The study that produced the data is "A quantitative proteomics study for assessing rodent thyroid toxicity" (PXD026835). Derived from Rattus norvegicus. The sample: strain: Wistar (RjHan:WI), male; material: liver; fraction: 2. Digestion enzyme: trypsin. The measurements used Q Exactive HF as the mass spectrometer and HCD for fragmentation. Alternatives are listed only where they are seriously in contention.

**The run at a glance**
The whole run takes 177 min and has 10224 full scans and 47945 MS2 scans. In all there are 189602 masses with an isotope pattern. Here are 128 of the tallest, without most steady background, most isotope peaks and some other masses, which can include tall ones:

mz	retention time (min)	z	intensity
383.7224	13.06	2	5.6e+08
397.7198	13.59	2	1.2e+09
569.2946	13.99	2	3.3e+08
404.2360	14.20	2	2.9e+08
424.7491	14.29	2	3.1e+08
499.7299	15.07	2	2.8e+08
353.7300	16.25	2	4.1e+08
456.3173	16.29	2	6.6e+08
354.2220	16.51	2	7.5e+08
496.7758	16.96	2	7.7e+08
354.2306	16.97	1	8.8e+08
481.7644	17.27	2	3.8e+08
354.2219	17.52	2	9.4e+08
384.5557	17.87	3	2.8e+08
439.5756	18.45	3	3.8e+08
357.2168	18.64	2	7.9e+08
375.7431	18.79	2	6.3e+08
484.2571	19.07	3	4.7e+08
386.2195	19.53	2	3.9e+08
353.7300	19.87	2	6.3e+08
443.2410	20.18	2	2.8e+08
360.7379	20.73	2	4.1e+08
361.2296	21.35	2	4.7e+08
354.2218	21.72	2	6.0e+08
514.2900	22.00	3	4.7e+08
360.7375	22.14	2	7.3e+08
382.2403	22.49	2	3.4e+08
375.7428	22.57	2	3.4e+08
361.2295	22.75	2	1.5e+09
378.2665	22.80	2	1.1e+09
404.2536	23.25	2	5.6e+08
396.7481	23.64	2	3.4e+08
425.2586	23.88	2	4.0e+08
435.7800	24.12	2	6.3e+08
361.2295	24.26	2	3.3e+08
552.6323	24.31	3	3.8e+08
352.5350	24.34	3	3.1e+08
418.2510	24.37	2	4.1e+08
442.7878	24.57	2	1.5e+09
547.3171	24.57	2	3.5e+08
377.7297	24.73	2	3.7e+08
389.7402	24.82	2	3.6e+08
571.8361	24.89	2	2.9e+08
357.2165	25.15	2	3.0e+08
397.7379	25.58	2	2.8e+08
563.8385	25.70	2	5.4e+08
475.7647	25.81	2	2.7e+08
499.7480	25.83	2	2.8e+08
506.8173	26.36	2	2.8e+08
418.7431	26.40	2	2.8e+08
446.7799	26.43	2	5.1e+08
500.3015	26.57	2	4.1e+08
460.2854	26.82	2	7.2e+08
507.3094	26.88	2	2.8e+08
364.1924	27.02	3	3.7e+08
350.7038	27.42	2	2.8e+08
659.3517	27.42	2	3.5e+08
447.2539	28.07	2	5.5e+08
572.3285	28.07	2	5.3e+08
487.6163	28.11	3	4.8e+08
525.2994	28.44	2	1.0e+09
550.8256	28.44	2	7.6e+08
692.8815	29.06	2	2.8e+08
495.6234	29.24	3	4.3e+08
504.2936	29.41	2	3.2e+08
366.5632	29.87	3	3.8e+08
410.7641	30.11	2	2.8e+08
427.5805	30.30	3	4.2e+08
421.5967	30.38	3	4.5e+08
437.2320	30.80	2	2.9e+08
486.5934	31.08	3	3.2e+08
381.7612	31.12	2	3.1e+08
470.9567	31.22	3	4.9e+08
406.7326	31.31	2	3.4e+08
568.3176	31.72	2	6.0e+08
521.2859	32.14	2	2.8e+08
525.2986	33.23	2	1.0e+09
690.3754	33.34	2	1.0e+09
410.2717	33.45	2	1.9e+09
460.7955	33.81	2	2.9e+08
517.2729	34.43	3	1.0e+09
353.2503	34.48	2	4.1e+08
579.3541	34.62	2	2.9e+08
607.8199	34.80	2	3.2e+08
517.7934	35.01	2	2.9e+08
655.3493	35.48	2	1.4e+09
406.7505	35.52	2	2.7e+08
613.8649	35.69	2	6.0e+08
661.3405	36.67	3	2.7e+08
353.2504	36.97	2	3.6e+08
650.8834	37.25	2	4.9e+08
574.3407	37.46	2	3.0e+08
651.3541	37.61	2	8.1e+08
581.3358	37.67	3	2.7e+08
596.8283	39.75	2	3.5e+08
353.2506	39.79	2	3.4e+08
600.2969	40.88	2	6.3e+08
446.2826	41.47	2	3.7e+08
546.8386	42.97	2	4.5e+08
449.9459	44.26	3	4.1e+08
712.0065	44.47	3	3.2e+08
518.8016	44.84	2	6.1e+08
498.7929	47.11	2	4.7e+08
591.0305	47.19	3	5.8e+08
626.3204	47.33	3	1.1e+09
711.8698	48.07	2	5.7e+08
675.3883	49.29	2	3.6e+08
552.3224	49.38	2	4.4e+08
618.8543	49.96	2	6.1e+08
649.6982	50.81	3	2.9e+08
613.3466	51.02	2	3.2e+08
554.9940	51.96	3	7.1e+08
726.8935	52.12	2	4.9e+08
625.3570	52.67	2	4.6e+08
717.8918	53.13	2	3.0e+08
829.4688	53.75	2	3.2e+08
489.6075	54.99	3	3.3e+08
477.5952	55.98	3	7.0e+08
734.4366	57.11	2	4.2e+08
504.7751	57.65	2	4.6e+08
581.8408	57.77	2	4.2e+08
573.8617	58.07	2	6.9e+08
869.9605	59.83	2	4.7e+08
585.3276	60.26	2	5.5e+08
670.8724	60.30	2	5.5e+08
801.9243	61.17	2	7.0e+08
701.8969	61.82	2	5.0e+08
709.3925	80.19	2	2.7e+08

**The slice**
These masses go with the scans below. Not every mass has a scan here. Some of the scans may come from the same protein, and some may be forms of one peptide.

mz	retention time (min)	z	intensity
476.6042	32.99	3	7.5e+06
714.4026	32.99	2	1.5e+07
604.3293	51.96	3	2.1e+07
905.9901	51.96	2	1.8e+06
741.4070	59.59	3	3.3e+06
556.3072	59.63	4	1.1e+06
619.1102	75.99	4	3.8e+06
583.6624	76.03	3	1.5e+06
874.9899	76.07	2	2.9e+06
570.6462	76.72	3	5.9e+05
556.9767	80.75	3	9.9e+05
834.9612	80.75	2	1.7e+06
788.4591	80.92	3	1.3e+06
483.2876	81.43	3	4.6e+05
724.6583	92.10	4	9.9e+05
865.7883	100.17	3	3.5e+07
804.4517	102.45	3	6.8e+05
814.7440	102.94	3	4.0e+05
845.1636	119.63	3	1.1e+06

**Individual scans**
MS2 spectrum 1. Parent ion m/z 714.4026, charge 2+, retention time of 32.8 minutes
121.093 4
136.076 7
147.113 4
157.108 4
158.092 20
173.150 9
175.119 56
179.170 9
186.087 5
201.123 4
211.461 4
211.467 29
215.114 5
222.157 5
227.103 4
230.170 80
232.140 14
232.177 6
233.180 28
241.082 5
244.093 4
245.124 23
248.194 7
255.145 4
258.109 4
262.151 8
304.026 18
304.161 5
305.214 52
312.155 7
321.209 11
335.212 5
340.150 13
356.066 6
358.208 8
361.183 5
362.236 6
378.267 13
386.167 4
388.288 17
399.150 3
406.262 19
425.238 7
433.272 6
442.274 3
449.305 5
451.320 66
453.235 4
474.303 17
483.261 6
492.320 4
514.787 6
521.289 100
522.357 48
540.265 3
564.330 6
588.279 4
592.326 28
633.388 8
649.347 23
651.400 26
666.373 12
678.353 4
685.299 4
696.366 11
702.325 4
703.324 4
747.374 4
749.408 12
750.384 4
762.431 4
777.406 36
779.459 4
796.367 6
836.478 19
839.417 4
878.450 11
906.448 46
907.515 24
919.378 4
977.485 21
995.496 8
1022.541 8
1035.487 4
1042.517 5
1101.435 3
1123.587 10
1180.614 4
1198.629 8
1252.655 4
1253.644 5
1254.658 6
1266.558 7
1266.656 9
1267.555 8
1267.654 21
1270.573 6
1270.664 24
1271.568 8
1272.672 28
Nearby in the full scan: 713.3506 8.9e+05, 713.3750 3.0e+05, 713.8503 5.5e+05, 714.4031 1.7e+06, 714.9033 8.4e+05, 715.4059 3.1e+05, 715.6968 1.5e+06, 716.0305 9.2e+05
Proposed sequence: [+304.2071]-TDAGQEAK[+304.2071]
P(correct): 99%
From: Complement C3 (C3, P01026)
Labelled peaks: {"244.093": "DAG internal", "305.214": "intact tag", "378.267": "a1+", "386.167": "AGQE internal", "406.262": "b1+", "451.320": "y1+", "521.289": "b2+", "522.357": "y2+", "564.330": "a3+", "592.326": "b3+", "633.388": "y3-H2O+", "649.347": "b4+", "651.400": "y3+", "749.408": "a5+", "762.431": "y4-NH3+", "777.406": "b5+", "779.459": "y4+", "836.478": "y5+", "878.450": "a6+", "906.448": "b6+", "907.515": "y6+", "977.485": "b7+", "1022.541": "y7+"}

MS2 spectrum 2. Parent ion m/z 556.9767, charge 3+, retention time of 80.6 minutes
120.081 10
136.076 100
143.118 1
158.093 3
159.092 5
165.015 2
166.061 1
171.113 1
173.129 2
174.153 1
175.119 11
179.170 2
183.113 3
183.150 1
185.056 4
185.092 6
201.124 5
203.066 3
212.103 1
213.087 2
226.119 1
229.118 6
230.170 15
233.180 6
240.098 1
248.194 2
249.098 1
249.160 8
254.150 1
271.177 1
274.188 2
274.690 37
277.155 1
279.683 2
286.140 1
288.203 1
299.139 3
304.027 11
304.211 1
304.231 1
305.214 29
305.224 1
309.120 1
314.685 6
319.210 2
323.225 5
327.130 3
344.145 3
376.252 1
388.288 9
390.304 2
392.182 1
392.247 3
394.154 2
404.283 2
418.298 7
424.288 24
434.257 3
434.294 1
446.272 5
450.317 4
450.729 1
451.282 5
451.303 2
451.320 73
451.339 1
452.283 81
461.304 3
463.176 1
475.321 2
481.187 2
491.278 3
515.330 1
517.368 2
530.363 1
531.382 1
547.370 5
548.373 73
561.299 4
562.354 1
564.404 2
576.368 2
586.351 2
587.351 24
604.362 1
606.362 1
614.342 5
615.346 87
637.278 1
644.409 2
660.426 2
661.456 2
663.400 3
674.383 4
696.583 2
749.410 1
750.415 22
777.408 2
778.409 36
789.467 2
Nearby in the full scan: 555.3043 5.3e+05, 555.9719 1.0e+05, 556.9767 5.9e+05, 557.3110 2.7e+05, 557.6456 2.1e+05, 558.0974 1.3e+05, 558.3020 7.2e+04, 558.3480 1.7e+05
Proposed sequence: [+304.2071]-FYYIDDPK[+304.2071]
P(correct): 95%
From: a variant or close relative of Complement C3 (C3, P01026)
Labelled peaks: {"120.081": "imm(F)", "136.076": "imm(Y)", "185.092": "DP-CO internal", "201.124": "ID-CO internal", "213.087": "DP internal", "229.118": "ID internal", "249.160": "YI-CO internal", "274.690": "y2++", "277.155": "YI internal", "305.214": "intact tag", "344.145": "IDD internal", "392.182": "YID internal", "424.288": "a1+", "434.294": "y1-NH3+", "451.320": "y1+", "452.283": "b1+", "530.363": "y2-H2O+", "548.373": "y2+", "587.351": "a2+", "615.346": "b2+", "663.400": "y3+", "750.415": "a3+", "778.409": "b3+"}

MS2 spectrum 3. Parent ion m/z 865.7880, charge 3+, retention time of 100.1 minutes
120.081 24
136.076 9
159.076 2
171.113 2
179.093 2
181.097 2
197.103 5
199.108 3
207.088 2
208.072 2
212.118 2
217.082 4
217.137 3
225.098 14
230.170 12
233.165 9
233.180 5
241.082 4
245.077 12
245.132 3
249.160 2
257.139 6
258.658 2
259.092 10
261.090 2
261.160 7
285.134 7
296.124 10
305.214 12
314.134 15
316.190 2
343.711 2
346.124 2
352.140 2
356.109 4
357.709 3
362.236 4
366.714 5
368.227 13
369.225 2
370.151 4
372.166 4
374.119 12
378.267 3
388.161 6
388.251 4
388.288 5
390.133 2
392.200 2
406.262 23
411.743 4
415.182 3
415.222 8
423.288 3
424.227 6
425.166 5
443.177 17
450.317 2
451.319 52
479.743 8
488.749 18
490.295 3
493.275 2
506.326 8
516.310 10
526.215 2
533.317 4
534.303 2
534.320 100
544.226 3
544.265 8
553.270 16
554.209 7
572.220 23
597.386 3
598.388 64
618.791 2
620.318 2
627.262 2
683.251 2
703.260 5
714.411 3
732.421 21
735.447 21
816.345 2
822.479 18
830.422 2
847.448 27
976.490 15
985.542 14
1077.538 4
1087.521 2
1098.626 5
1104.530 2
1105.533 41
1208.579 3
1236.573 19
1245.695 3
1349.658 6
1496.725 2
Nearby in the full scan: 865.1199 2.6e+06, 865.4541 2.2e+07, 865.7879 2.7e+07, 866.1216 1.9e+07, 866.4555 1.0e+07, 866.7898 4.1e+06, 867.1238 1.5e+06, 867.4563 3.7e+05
Proposed sequence: no confident match

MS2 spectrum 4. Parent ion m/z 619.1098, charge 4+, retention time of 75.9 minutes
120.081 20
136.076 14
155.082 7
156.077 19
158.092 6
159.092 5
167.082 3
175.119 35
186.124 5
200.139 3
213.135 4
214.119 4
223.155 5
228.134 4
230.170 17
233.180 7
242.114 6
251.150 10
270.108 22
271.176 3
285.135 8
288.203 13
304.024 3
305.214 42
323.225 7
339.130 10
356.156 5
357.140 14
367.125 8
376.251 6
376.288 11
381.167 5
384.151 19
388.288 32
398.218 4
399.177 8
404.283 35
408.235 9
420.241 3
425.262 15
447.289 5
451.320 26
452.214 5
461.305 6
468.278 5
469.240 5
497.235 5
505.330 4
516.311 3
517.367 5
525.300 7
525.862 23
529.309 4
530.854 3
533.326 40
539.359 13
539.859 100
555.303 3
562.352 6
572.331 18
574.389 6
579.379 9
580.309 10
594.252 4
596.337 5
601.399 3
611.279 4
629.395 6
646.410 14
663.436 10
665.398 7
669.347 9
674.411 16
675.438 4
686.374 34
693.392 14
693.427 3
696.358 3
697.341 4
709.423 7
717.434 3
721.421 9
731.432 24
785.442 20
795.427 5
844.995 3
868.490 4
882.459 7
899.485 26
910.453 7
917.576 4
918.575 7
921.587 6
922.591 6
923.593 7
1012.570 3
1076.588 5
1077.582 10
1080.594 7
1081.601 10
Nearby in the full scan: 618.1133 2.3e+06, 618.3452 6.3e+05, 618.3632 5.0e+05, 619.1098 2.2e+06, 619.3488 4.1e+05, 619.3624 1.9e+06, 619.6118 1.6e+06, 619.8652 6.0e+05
Proposed sequence: [+304.2071]-VELK[+304.2071]PGDNLNVNFHLR
P(correct): 99%
From: Complement C3 (C3, P01026)
Labelled peaks: {"120.081": "imm(F)", "155.082": "PG internal", "158.092": "y1-NH3+", "175.119": "y1+", "186.124": "NV-CO internal", "200.139": "NL-CO internal", "213.135": "y3++", "214.119": "NV internal", "223.155": "HL-CO internal", "228.134": "NL internal", "251.150": "HL internal", "270.108": "PGD internal", "271.176": "y2-NH3+", "285.135": "FH internal", "288.203": "y2+", "305.214": "intact tag", "376.288": "a1+", "384.151": "PGDN internal", "398.218": "FHL internal", "399.177": "NFH internal", "404.283": "b1+", "408.235": "y3-NH3+", "425.262": "y3+", "497.235": "PGDNL internal", "505.330": "a2+", "530.854": "b4-H2O++", "533.326": "b2+", "539.859": "b4++", "555.303": "y4-NH3+", "572.331": "y4+", "579.379": "b5-H2O++", "611.279": "PGDNLN internal", "646.410": "b3+", "669.347": "y5-NH3+", "674.411": "b7++", "675.438": "ELK[+304.2071] internal", "686.374": "y5+", "731.432": "b8++", "785.442": "y6+", "844.995": "b10++", "882.459": "y7-NH3+", "899.485": "y7+", "1012.570": "y8+"}

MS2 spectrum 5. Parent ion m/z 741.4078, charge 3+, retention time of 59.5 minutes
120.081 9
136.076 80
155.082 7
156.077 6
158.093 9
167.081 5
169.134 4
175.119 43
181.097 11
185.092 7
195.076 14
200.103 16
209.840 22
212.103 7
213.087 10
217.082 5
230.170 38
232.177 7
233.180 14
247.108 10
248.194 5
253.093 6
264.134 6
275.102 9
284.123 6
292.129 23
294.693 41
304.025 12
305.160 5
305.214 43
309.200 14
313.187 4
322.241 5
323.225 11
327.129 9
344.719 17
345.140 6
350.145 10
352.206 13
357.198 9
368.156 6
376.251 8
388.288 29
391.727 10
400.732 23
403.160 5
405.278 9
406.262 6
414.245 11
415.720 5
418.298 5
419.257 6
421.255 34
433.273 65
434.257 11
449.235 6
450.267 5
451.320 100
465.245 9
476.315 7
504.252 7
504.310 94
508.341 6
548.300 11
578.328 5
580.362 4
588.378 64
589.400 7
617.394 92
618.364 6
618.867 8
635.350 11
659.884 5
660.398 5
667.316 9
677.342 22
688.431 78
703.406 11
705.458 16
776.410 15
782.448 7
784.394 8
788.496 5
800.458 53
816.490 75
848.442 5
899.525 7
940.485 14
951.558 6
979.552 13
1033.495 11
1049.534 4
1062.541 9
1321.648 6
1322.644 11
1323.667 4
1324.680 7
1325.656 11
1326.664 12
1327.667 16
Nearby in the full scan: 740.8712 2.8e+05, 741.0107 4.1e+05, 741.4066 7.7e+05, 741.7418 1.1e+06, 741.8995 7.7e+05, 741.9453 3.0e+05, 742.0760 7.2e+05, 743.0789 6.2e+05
Proposed sequence: [+304.2071]-QALAQYQTDVPDHK[+304.2071]
P(correct): 99%
From: a variant or close relative of Complement C3 (C3, P01026)
Labelled peaks: {"136.076": "imm(Y)", "185.092": "PD-CO internal", "200.103": "AQ internal", "213.087": "PD internal", "217.082": "TD internal", "253.093": "DH internal", "264.134": "QY-CO internal", "292.129": "QY internal", "294.693": "y2++", "305.214": "intact tag", "313.187": "LAQ internal", "327.129": "QTD-H2O internal", "345.140": "QTD internal", "350.145": "PDH internal", "352.206": "y3++", "391.727": "y4-H2O++", "400.732": "y4++", "405.278": "a1+", "433.273": "b1+", "450.267": "y5++", "451.320": "y1+", "476.315": "a2+", "504.310": "b2+", "588.378": "y2+", "589.400": "a3+", "617.394": "b3+", "688.431": "b4+", "703.406": "y3+", "782.448": "y4-H2O+", "788.496": "a5+", "800.458": "y4+", "816.490": "b5+", "899.525": "y5+", "951.558": "a6+", "979.552": "b6+"}

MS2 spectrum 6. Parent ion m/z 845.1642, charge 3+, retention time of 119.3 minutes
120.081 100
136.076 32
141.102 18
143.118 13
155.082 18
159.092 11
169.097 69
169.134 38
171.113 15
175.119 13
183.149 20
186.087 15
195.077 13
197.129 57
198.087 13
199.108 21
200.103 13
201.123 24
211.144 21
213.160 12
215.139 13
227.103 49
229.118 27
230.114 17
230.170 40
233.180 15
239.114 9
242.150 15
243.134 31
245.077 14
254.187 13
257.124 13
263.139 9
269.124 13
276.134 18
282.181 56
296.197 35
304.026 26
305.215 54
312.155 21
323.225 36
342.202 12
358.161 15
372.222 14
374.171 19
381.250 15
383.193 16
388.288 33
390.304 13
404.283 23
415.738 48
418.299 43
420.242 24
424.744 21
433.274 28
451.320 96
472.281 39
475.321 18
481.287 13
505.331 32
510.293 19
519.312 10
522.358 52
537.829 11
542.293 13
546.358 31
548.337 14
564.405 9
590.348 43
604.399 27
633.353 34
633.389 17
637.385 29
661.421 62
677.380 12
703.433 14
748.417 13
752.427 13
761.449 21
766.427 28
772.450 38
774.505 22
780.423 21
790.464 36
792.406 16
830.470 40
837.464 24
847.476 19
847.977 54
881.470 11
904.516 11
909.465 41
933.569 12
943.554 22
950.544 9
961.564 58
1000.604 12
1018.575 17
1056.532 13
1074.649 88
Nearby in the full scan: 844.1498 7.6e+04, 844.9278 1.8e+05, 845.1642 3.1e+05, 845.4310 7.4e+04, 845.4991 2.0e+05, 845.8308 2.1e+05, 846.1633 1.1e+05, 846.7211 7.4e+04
Proposed sequence: [+304.2071]-QLSQSLLPAIVELAEDAK[+304.2071]
P(correct): 99%
From: Protein phosphatase 2 scaffold subunit A alpha (Ppp2r1a, A0ABK0M661)
Labelled peaks: {"282.181": "LPA internal", "305.215": "intact tag", "342.202": "IVE internal", "381.250": "PAIV internal", "433.274": "b1+", "451.320": "y1+", "505.331": "y2-NH3+", "510.293": "PAIVE internal", "522.358": "y2+", "546.358": "b2+", "633.389": "b3+", "637.385": "y3+", "748.417": "y4-H2O+", "761.449": "b4+", "766.427": "y4+", "830.470": "b5-H2O+", "837.464": "y5+", "933.569": "a6+", "943.554": "b6-H2O+", "950.544": "y6+", "961.564": "b6+", "1074.649": "b7+"}
Apparently also in the isolation window: [+304.2071]-DVNFEFPEFQL/2 at m/z 844.93, with b2+ 519.312, b3+ 633.353, b4+ 780.423, b5+ 909.465, b6+ 1056.532

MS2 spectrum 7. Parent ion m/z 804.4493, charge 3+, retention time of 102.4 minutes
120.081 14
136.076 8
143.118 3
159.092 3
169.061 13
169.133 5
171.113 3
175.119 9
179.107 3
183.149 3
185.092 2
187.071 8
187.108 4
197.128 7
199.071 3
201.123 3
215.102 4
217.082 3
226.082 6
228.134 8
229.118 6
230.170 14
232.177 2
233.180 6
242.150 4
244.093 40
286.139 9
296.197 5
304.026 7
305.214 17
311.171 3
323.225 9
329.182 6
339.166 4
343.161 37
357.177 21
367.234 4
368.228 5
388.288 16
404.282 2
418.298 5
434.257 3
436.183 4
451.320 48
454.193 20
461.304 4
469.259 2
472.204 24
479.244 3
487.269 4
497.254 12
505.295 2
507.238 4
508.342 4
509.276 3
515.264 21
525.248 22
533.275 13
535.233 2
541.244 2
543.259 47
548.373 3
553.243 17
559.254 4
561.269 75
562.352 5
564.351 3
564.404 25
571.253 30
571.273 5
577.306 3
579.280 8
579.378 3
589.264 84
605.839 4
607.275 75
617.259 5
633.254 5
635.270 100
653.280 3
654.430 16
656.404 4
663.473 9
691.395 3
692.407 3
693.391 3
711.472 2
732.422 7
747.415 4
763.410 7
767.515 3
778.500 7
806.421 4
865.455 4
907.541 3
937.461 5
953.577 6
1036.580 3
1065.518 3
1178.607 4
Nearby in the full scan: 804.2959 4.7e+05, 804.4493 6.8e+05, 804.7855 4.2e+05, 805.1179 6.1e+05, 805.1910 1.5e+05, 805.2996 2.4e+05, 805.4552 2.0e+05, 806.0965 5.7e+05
Proposed sequence: [+42.0106]-SGGLDVLQMK[+304.2071]EEDVLK[+304.2071]
P(correct): 99%
From: Small ribosomal subunit protein uS2 (Rpsa, P38983)
Labelled peaks: {"169.061": "b2-H2O+", "187.071": "b2+", "226.082": "b3-H2O+", "228.134": "GGL internal", "244.093": "b3+", "286.139": "GLD internal", "305.214": "intact tag", "329.182": "a4+", "339.166": "b4-H2O+", "343.161": "GGLD internal", "357.177": "b4+", "451.320": "y1+", "454.193": "b5-H2O+", "472.204": "b5+", "564.404": "y2+", "571.273": "b6+", "663.473": "y3+", "691.395": "K[+304.2071]EE internal", "692.407": "QMK[+304.2071] internal", "693.391": "MK[+304.2071]E internal", "778.500": "y4+", "806.421": "K[+304.2071]EED internal", "907.541": "y5+", "1036.580": "y6+"}

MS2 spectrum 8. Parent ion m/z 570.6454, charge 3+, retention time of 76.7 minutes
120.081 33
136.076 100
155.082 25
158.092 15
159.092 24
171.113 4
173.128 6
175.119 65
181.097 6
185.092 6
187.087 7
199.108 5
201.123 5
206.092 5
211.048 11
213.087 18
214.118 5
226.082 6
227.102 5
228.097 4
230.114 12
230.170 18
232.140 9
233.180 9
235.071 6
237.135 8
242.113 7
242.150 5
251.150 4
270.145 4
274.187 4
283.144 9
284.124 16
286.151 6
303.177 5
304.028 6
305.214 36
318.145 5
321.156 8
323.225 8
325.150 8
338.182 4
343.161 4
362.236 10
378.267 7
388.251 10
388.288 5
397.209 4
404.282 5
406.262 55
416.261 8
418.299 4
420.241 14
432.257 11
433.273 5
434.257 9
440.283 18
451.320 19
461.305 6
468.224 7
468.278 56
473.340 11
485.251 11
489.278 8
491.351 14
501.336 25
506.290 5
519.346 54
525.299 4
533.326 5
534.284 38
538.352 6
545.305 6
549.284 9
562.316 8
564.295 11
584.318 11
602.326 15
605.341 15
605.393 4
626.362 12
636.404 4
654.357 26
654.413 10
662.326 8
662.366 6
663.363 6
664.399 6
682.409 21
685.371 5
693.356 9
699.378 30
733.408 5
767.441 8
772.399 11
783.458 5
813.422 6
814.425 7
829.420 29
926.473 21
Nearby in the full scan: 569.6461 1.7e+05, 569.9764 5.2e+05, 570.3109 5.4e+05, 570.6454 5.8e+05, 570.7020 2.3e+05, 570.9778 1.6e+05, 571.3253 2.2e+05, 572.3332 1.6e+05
Proposed sequence: [+304.2071]-TIYTPGSTVFYR as its M+1 isotope
P(correct): 99%
From: Complement C3 (C3, P01026)
Labelled peaks: {"120.081": "imm(F)", "136.076": "imm(Y)", "158.092": "y1-NH3+", "175.119": "y1+", "242.113": "PGS internal", "305.214": "intact tag", "321.156": "y2-NH3+", "338.182": "y2+", "343.161": "TPGS internal", "378.267": "a1+", "406.262": "b1+", "468.224": "y3-NH3+", "485.251": "y3+", "491.351": "a2+", "501.336": "b2-H2O+", "519.346": "b2+", "584.318": "y4+", "654.413": "a3+", "664.399": "b3-H2O+", "682.409": "b3+", "685.371": "y5+", "772.399": "y6+", "783.458": "b4+", "829.420": "y7+", "926.473": "y8+"}

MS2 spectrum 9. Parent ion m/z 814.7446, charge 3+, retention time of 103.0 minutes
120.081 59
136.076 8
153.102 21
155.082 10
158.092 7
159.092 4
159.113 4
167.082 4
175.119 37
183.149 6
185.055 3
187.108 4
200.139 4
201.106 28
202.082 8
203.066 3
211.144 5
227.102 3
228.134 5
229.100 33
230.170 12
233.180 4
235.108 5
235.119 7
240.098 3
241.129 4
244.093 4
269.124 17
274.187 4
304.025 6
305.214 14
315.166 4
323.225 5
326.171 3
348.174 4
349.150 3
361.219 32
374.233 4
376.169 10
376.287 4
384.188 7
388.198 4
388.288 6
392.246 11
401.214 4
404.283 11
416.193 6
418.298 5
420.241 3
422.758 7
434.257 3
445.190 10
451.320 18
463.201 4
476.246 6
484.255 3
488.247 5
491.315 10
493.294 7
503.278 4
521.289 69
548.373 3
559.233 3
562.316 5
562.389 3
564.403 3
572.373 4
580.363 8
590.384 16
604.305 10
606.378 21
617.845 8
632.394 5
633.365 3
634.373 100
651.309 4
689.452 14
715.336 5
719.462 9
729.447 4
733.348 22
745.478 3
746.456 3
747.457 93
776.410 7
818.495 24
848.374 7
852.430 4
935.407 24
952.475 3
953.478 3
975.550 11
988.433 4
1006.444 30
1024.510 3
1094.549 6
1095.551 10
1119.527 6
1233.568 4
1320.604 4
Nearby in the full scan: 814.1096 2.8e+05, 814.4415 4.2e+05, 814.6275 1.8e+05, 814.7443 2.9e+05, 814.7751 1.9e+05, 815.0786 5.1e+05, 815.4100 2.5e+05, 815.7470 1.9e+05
Proposed sequence: [+304.2071]-SEIIPMFSNLASDEQDSVR
P(correct): 99%
From: Protein phosphatase 2 scaffold subunit A alpha (Ppp2r1a, A0ABK0M661)
Labelled peaks: {"120.081": "imm(F)", "158.092": "y1-NH3+", "159.113": "SV-CO internal", "175.119": "y1+", "183.149": "IP-CO internal", "185.055": "SD-H2O internal", "187.108": "SV internal", "200.139": "NL-CO internal", "201.106": "PM-CO internal", "202.082": "SN internal", "203.066": "SD internal", "211.144": "IP internal", "228.134": "NL internal", "229.100": "PM internal", "235.108": "FS internal", "244.093": "QD internal", "274.187": "y2+", "305.214": "intact tag", "315.166": "SNL internal", "349.150": "FSN internal", "361.219": "y3+", "376.169": "PMF internal", "392.246": "b1+", "463.201": "PMFS internal", "476.246": "y4+", "493.294": "a2+", "503.278": "b2-H2O+", "521.289": "b2+", "604.305": "y5+", "606.378": "a3+", "634.373": "b3+", "715.336": "y6-H2O+", "719.462": "a4+", "729.447": "b4-H2O+", "733.348": "y6+", "747.457": "b4+", "848.374": "y7+", "935.407": "y8+", "975.550": "b6+", "988.433": "y9-H2O+", "1006.444": "y9+", "1119.527": "y10+", "1233.568": "y11+", "1320.604": "y12+"}

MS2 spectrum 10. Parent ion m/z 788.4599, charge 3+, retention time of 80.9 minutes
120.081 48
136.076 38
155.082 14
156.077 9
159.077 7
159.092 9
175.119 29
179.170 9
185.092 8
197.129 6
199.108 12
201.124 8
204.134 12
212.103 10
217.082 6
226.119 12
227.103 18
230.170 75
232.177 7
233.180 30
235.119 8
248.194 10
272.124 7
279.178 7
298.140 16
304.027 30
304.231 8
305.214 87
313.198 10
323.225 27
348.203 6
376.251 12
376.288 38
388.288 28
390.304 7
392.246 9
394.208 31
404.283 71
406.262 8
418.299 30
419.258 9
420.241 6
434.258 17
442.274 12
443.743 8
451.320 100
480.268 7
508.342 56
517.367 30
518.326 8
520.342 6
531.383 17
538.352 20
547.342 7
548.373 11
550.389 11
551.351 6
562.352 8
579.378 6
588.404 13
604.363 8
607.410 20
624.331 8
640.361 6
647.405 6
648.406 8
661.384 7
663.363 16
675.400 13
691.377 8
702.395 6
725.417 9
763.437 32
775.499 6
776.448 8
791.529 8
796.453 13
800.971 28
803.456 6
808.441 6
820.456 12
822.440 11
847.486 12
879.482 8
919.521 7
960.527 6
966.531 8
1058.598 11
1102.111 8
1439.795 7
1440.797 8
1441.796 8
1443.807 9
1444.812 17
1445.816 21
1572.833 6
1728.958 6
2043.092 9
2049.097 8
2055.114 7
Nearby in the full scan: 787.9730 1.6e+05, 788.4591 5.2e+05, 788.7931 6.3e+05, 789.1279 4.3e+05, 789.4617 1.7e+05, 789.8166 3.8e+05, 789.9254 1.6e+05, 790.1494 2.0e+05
Proposed sequence: [+304.2071]-VLMDGVRPSSPEALVGK[+304.2071]
P(correct): 99%
From: Complement C3 (C3, P01026)
Labelled peaks: {"272.124": "DGV internal", "298.140": "PEA internal", "305.214": "intact tag", "313.198": "GVR internal", "376.288": "a1+", "404.283": "b1+", "451.320": "y1+", "508.342": "y2+", "517.367": "b2+", "607.410": "y3+", "648.406": "b3+", "763.437": "b4+", "791.529": "y5+", "800.971": "y13++", "820.456": "b5+", "822.440": "b13++", "919.521": "b6+", "1058.598": "b7-NH3+", "1443.807": "b11+", "1572.833": "b12+"}

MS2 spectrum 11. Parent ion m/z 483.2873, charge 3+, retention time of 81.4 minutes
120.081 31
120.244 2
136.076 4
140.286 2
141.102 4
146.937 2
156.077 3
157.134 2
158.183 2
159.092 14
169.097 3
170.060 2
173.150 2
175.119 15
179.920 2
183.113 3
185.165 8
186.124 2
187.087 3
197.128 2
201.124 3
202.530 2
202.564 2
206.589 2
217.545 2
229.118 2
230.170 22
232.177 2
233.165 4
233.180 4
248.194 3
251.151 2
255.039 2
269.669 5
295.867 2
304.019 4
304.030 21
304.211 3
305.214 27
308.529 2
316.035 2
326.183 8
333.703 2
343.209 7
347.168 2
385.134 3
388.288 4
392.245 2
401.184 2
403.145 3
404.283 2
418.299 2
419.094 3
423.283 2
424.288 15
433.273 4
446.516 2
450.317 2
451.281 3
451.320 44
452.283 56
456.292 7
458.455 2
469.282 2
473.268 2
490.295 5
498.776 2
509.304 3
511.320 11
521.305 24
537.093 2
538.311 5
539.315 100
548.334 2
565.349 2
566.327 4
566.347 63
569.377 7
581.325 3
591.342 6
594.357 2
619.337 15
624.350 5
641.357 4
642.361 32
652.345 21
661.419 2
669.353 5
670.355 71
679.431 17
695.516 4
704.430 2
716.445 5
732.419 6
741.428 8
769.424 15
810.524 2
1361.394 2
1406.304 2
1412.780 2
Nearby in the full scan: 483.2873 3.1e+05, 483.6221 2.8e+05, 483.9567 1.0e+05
Proposed sequence: [+304.2071]-FSMVIDK[+304.2071]
P(correct): 98%
From: Peroxiredoxin-5, mitochondrial (Prdx5, Q9R063)
Labelled peaks: {"120.081": "imm(F)", "201.124": "ID-CO internal", "229.118": "ID internal", "305.214": "intact tag", "424.288": "a1+", "451.320": "y1+", "452.283": "b1+", "511.320": "a2+", "521.305": "b2-H2O+", "539.315": "b2+", "548.334": "y2-H2O+", "566.347": "y2+", "642.361": "a3+", "652.345": "b3-H2O+", "661.419": "y3-H2O+", "670.355": "b3+", "679.431": "y3+", "741.428": "a4+", "769.424": "b4+"}

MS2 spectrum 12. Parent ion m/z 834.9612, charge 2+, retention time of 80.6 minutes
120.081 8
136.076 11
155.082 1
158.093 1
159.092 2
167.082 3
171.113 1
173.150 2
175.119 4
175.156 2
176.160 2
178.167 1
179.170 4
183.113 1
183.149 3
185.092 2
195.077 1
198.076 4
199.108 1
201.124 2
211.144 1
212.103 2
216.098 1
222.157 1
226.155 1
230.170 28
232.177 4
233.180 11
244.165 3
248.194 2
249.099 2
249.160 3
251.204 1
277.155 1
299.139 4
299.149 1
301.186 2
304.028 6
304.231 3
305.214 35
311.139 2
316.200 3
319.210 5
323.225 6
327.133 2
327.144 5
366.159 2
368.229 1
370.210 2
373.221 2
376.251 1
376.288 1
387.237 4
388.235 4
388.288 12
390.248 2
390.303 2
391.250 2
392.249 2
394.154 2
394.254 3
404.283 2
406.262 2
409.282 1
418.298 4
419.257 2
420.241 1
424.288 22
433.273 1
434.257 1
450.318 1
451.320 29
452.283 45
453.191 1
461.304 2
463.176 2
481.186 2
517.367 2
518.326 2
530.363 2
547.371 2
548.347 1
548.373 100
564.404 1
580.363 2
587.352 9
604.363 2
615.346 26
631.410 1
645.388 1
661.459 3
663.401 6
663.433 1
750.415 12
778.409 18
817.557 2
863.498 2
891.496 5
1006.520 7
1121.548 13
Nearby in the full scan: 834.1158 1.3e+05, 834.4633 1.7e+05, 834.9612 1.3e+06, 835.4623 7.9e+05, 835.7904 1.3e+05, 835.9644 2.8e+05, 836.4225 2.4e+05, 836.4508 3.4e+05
Same neutral mass as scan 2, in a different charge state and at about the same time. The peaks in common include scan 2's b1+, b2+, b3+, y1+, y2+ and y3+.
Proposed sequence: [+304.2071]-FYYIDDPK[+304.2071]
P(correct): 99%
From: a variant or close relative of Complement C3 (C3, P01026)
Labelled peaks: {"120.081": "imm(F)", "136.076": "imm(Y)", "249.160": "YI-CO internal", "277.155": "YI internal", "299.139": "YY-CO internal", "305.214": "intact tag", "327.133": "YY internal", "424.288": "a1+", "451.320": "y1+", "452.283": "b1+", "530.363": "y2-H2O+", "548.373": "y2+", "587.352": "a2+", "615.346": "b2+", "645.388": "y3-H2O+", "663.401": "y3+", "750.415": "a3+", "778.409": "b3+", "863.498": "a4+", "891.496": "b4+", "1006.520": "b5+", "1121.548": "b6+"}

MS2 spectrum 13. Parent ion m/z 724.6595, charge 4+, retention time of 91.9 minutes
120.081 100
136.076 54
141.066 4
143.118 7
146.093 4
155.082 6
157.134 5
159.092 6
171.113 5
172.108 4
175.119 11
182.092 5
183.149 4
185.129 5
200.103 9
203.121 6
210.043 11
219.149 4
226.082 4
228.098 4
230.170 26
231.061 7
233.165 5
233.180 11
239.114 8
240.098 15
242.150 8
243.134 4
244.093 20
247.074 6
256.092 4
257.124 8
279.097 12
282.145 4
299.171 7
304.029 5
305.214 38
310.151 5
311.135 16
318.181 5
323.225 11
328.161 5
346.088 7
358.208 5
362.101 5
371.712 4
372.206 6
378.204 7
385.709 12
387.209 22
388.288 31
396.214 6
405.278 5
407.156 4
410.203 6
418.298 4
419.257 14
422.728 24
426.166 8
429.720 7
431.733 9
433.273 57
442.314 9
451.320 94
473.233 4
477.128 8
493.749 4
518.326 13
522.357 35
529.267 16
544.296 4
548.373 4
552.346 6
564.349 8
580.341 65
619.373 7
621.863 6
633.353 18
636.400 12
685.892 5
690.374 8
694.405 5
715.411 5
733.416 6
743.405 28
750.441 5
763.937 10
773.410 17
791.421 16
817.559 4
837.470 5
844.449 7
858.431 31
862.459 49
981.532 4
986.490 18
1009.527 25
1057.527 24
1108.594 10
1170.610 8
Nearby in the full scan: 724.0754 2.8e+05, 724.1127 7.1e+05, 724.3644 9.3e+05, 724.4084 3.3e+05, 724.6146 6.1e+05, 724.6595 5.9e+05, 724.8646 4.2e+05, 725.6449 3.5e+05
Proposed sequence: [+304.2071]-NVDGTAFVIFGVQDEDK[+304.2071]K[+304.2071] as its M+1 isotope
P(correct): 99%
From: Complement C3 (C3, P01026)
Labelled peaks: {"120.081": "imm(F)", "305.214": "intact tag", "318.181": "AFV internal", "419.257": "b1+", "442.314": "y2++", "451.320": "y1+", "518.326": "b2+", "564.349": "y4++", "621.863": "y5++", "633.353": "b3+", "685.892": "y6++", "690.374": "b4+", "763.937": "y8++", "773.410": "b5-H2O+", "791.421": "b5+", "837.470": "y9++", "844.449": "b6-H2O+", "862.459": "b6+", "981.532": "a7+", "1009.527": "b7+", "1108.594": "b8+"}

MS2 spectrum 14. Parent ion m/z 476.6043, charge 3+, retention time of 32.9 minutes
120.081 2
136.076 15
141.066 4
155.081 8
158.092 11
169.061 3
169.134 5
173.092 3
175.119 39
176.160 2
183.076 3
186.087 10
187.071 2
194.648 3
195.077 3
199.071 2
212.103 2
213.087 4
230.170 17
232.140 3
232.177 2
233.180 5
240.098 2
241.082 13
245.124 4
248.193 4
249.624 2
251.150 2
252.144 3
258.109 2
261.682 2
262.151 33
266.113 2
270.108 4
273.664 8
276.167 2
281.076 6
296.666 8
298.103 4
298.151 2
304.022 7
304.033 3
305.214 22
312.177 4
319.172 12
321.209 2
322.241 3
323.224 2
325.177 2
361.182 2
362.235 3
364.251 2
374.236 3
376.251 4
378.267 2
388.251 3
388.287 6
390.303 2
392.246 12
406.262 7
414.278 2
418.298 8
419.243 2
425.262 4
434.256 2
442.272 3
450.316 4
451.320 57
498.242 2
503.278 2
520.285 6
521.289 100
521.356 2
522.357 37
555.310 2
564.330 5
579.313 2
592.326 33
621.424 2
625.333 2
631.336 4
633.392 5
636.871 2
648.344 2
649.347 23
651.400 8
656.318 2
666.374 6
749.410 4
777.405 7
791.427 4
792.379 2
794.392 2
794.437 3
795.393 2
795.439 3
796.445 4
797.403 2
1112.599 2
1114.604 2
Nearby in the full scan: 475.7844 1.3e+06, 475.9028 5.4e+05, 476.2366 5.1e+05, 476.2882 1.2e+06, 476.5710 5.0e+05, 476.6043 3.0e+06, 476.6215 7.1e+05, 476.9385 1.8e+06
The same neutral mass as scan 1, at another charge and at about the same time. The peaks in common include scan 1's b1+, b2+, b3+, b4+, b5+, y1+, y2+ and y3+.
Proposed sequence: [+304.2071]-TDAGQEAK[+304.2071]
P(correct): 99%
From: Complement C3 (C3, P01026)
Labelled peaks: {"158.092": "GQ-CO internal", "186.087": "GQ internal", "187.071": "DA internal", "240.098": "QE-H2O internal", "258.109": "QE internal", "261.682": "y2++", "305.214": "intact tag", "378.267": "a1+", "406.262": "b1+", "451.320": "y1+", "503.278": "b2-H2O+", "521.289": "b2+", "522.357": "y2+", "564.330": "a3+", "592.326": "b3+", "631.336": "b4-H2O+", "633.392": "y3-H2O+", "649.347": "b4+", "651.400": "y3+", "749.410": "a5+", "777.405": "b5+"}

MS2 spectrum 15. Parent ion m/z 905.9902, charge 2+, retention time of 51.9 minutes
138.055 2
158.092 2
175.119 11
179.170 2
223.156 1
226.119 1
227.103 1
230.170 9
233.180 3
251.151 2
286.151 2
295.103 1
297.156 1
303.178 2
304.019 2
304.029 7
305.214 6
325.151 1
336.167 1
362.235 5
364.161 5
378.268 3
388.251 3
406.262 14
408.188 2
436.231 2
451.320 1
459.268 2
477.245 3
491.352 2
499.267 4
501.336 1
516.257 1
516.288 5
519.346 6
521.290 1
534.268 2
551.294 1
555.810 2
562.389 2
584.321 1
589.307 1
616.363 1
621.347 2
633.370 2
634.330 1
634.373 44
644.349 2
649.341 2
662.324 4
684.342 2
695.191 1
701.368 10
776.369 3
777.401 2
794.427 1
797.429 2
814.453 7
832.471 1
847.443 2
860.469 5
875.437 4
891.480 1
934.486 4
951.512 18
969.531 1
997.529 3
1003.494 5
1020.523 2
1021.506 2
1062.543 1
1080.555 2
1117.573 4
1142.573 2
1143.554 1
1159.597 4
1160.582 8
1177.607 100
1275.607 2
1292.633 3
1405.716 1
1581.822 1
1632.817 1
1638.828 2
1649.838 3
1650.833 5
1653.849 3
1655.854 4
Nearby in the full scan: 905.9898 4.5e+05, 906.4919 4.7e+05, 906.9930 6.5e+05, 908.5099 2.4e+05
Proposed sequence: [+304.2071]-TLDPEHLGQGGVQR
P(correct): 99%
From: a variant or close relative of Complement C3 (C3, P01026)
Labelled peaks: {"158.092": "y1-NH3+", "175.119": "y1+", "223.156": "HL-CO internal", "227.103": "PE internal", "251.151": "HL internal", "286.151": "y2-NH3+", "303.178": "y2+", "305.214": "intact tag", "364.161": "PEH internal", "378.268": "a1+", "406.262": "b1+", "436.231": "HLGQ internal", "459.268": "y4+", "477.245": "PEHL internal", "491.352": "a2+", "499.267": "y5-NH3+", "501.336": "b2-H2O+", "516.288": "y5+", "519.346": "b2+", "534.268": "PEHLG internal", "555.810": "b7++", "584.321": "b8++", "589.307": "y11++", "616.363": "b3-H2O+", "634.373": "b3+", "644.349": "y6+", "662.324": "PEHLGQ internal", "684.342": "y7-NH3+", "701.368": "y7+", "797.429": "y8-NH3+", "814.453": "y8+", "832.471": "a5+", "860.469": "b5+", "934.486": "y9-NH3+", "951.512": "y9+", "969.531": "a6+", "997.529": "b6+", "1062.543": "y10-H2O+", "1080.555": "y10+", "1159.597": "y11-H2O+", "1160.582": "y11-NH3+", "1177.607": "y11+", "1275.607": "y12-NH3+", "1292.633": "y12+", "1405.716": "y13+"}

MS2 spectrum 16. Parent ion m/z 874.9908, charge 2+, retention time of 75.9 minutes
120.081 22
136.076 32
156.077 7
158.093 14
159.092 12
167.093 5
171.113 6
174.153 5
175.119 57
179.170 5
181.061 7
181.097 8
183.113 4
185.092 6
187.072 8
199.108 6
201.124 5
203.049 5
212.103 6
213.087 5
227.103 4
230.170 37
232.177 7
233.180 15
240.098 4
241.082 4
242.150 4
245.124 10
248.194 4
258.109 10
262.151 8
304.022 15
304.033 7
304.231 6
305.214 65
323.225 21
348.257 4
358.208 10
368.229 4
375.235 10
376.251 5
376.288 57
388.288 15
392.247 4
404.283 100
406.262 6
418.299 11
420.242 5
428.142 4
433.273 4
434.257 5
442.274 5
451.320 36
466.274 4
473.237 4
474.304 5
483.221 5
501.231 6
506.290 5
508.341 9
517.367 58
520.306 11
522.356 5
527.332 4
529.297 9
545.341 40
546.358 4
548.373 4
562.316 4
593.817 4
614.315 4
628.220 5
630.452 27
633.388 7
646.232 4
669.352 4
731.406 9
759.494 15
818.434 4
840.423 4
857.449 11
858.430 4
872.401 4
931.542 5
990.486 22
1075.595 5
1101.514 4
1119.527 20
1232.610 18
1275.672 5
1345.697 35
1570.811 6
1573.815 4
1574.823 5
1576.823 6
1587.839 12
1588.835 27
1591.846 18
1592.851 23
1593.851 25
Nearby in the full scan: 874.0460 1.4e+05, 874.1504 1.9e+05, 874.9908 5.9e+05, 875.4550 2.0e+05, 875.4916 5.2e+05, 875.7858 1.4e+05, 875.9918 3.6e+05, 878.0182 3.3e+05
Proposed sequence: [+304.2071]-VLIEDGSGEAVLSR
P(correct): 99%
From: Complement C3 (C3, P01026)
Labelled peaks: {"158.093": "y1-NH3+", "171.113": "AV internal", "175.119": "y1+", "183.113": "LS-H2O internal", "187.072": "GE internal", "201.124": "LS internal", "240.098": "GEA-H2O internal", "245.124": "y2-NH3+", "258.109": "GEA internal", "262.151": "y2+", "305.214": "intact tag", "358.208": "y3-NH3+", "375.235": "y3+", "376.288": "a1+", "404.283": "b1+", "474.304": "y4+", "517.367": "b2+", "527.332": "y5-H2O+", "545.341": "y5+", "630.452": "b3+", "731.406": "y7+", "759.494": "b4+", "818.434": "y8+", "857.449": "y9-H2O+", "858.430": "y9-NH3+", "931.542": "b6+", "990.486": "y10+", "1075.595": "b8+", "1101.514": "y11-H2O+", "1119.527": "y11+", "1232.610": "y12+", "1275.672": "b10+", "1345.697": "y13+"}

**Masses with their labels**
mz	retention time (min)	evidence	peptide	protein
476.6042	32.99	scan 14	[+304.2071]-TDAGQEAK[+304.2071]	C3
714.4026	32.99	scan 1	[+304.2071]-TDAGQEAK[+304.2071]	C3
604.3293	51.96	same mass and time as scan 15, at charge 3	[+304.2071]-TLDPEHLGQGGVQR	a variant or close relative of C3
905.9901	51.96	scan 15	[+304.2071]-TLDPEHLGQGGVQR	a variant or close relative of C3
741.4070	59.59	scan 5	[+304.2071]-QALAQYQTDVPDHK[+304.2071]	a variant or close relative of C3
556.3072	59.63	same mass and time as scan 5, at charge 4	[+304.2071]-QALAQYQTDVPDHK[+304.2071]	a variant or close relative of C3
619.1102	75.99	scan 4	[+304.2071]-VELK[+304.2071]PGDNLNVNFHLR	C3
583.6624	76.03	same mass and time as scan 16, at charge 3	[+304.2071]-VLIEDGSGEAVLSR	C3
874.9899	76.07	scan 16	[+304.2071]-VLIEDGSGEAVLSR	C3
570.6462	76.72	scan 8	[+304.2071]-TIYTPGSTVFYR as its M+1 isotope	C3
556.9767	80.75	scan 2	[+304.2071]-FYYIDDPK[+304.2071]	a variant or close relative of C3
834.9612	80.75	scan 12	[+304.2071]-FYYIDDPK[+304.2071]	a variant or close relative of C3
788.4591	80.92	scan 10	[+304.2071]-VLMDGVRPSSPEALVGK[+304.2071]	C3
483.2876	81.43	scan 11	[+304.2071]-FSMVIDK[+304.2071]	Prdx5
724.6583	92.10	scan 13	[+304.2071]-NVDGTAFVIFGVQDEDK[+304.2071]K[+304.2071] as its M+1 isotope	C3
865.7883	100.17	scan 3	no label	-
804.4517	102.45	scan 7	[+42.0106]-SGGLDVLQMK[+304.2071]EEDVLK[+304.2071]	Rpsa
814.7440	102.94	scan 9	[+304.2071]-SEIIPMFSNLASDEQDSVR	Ppp2r1a
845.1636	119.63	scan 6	[+304.2071]-QLSQSLLPAIVELAEDAK[+304.2071]	Ppp2r1a

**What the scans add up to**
- Scans 1, 2, 4, 5, 8, 10, 12, 13, 14, 15 and 16: 9 peptides of Complement C3 (C3, P01026) or of its close relatives.
- Scans 6 and 9: 2 peptides of Protein phosphatase 2 scaffold subunit A alpha (Ppp2r1a, A0ABK0M661). These scans cover residues 203-221 and 399-416 of its 593 residues.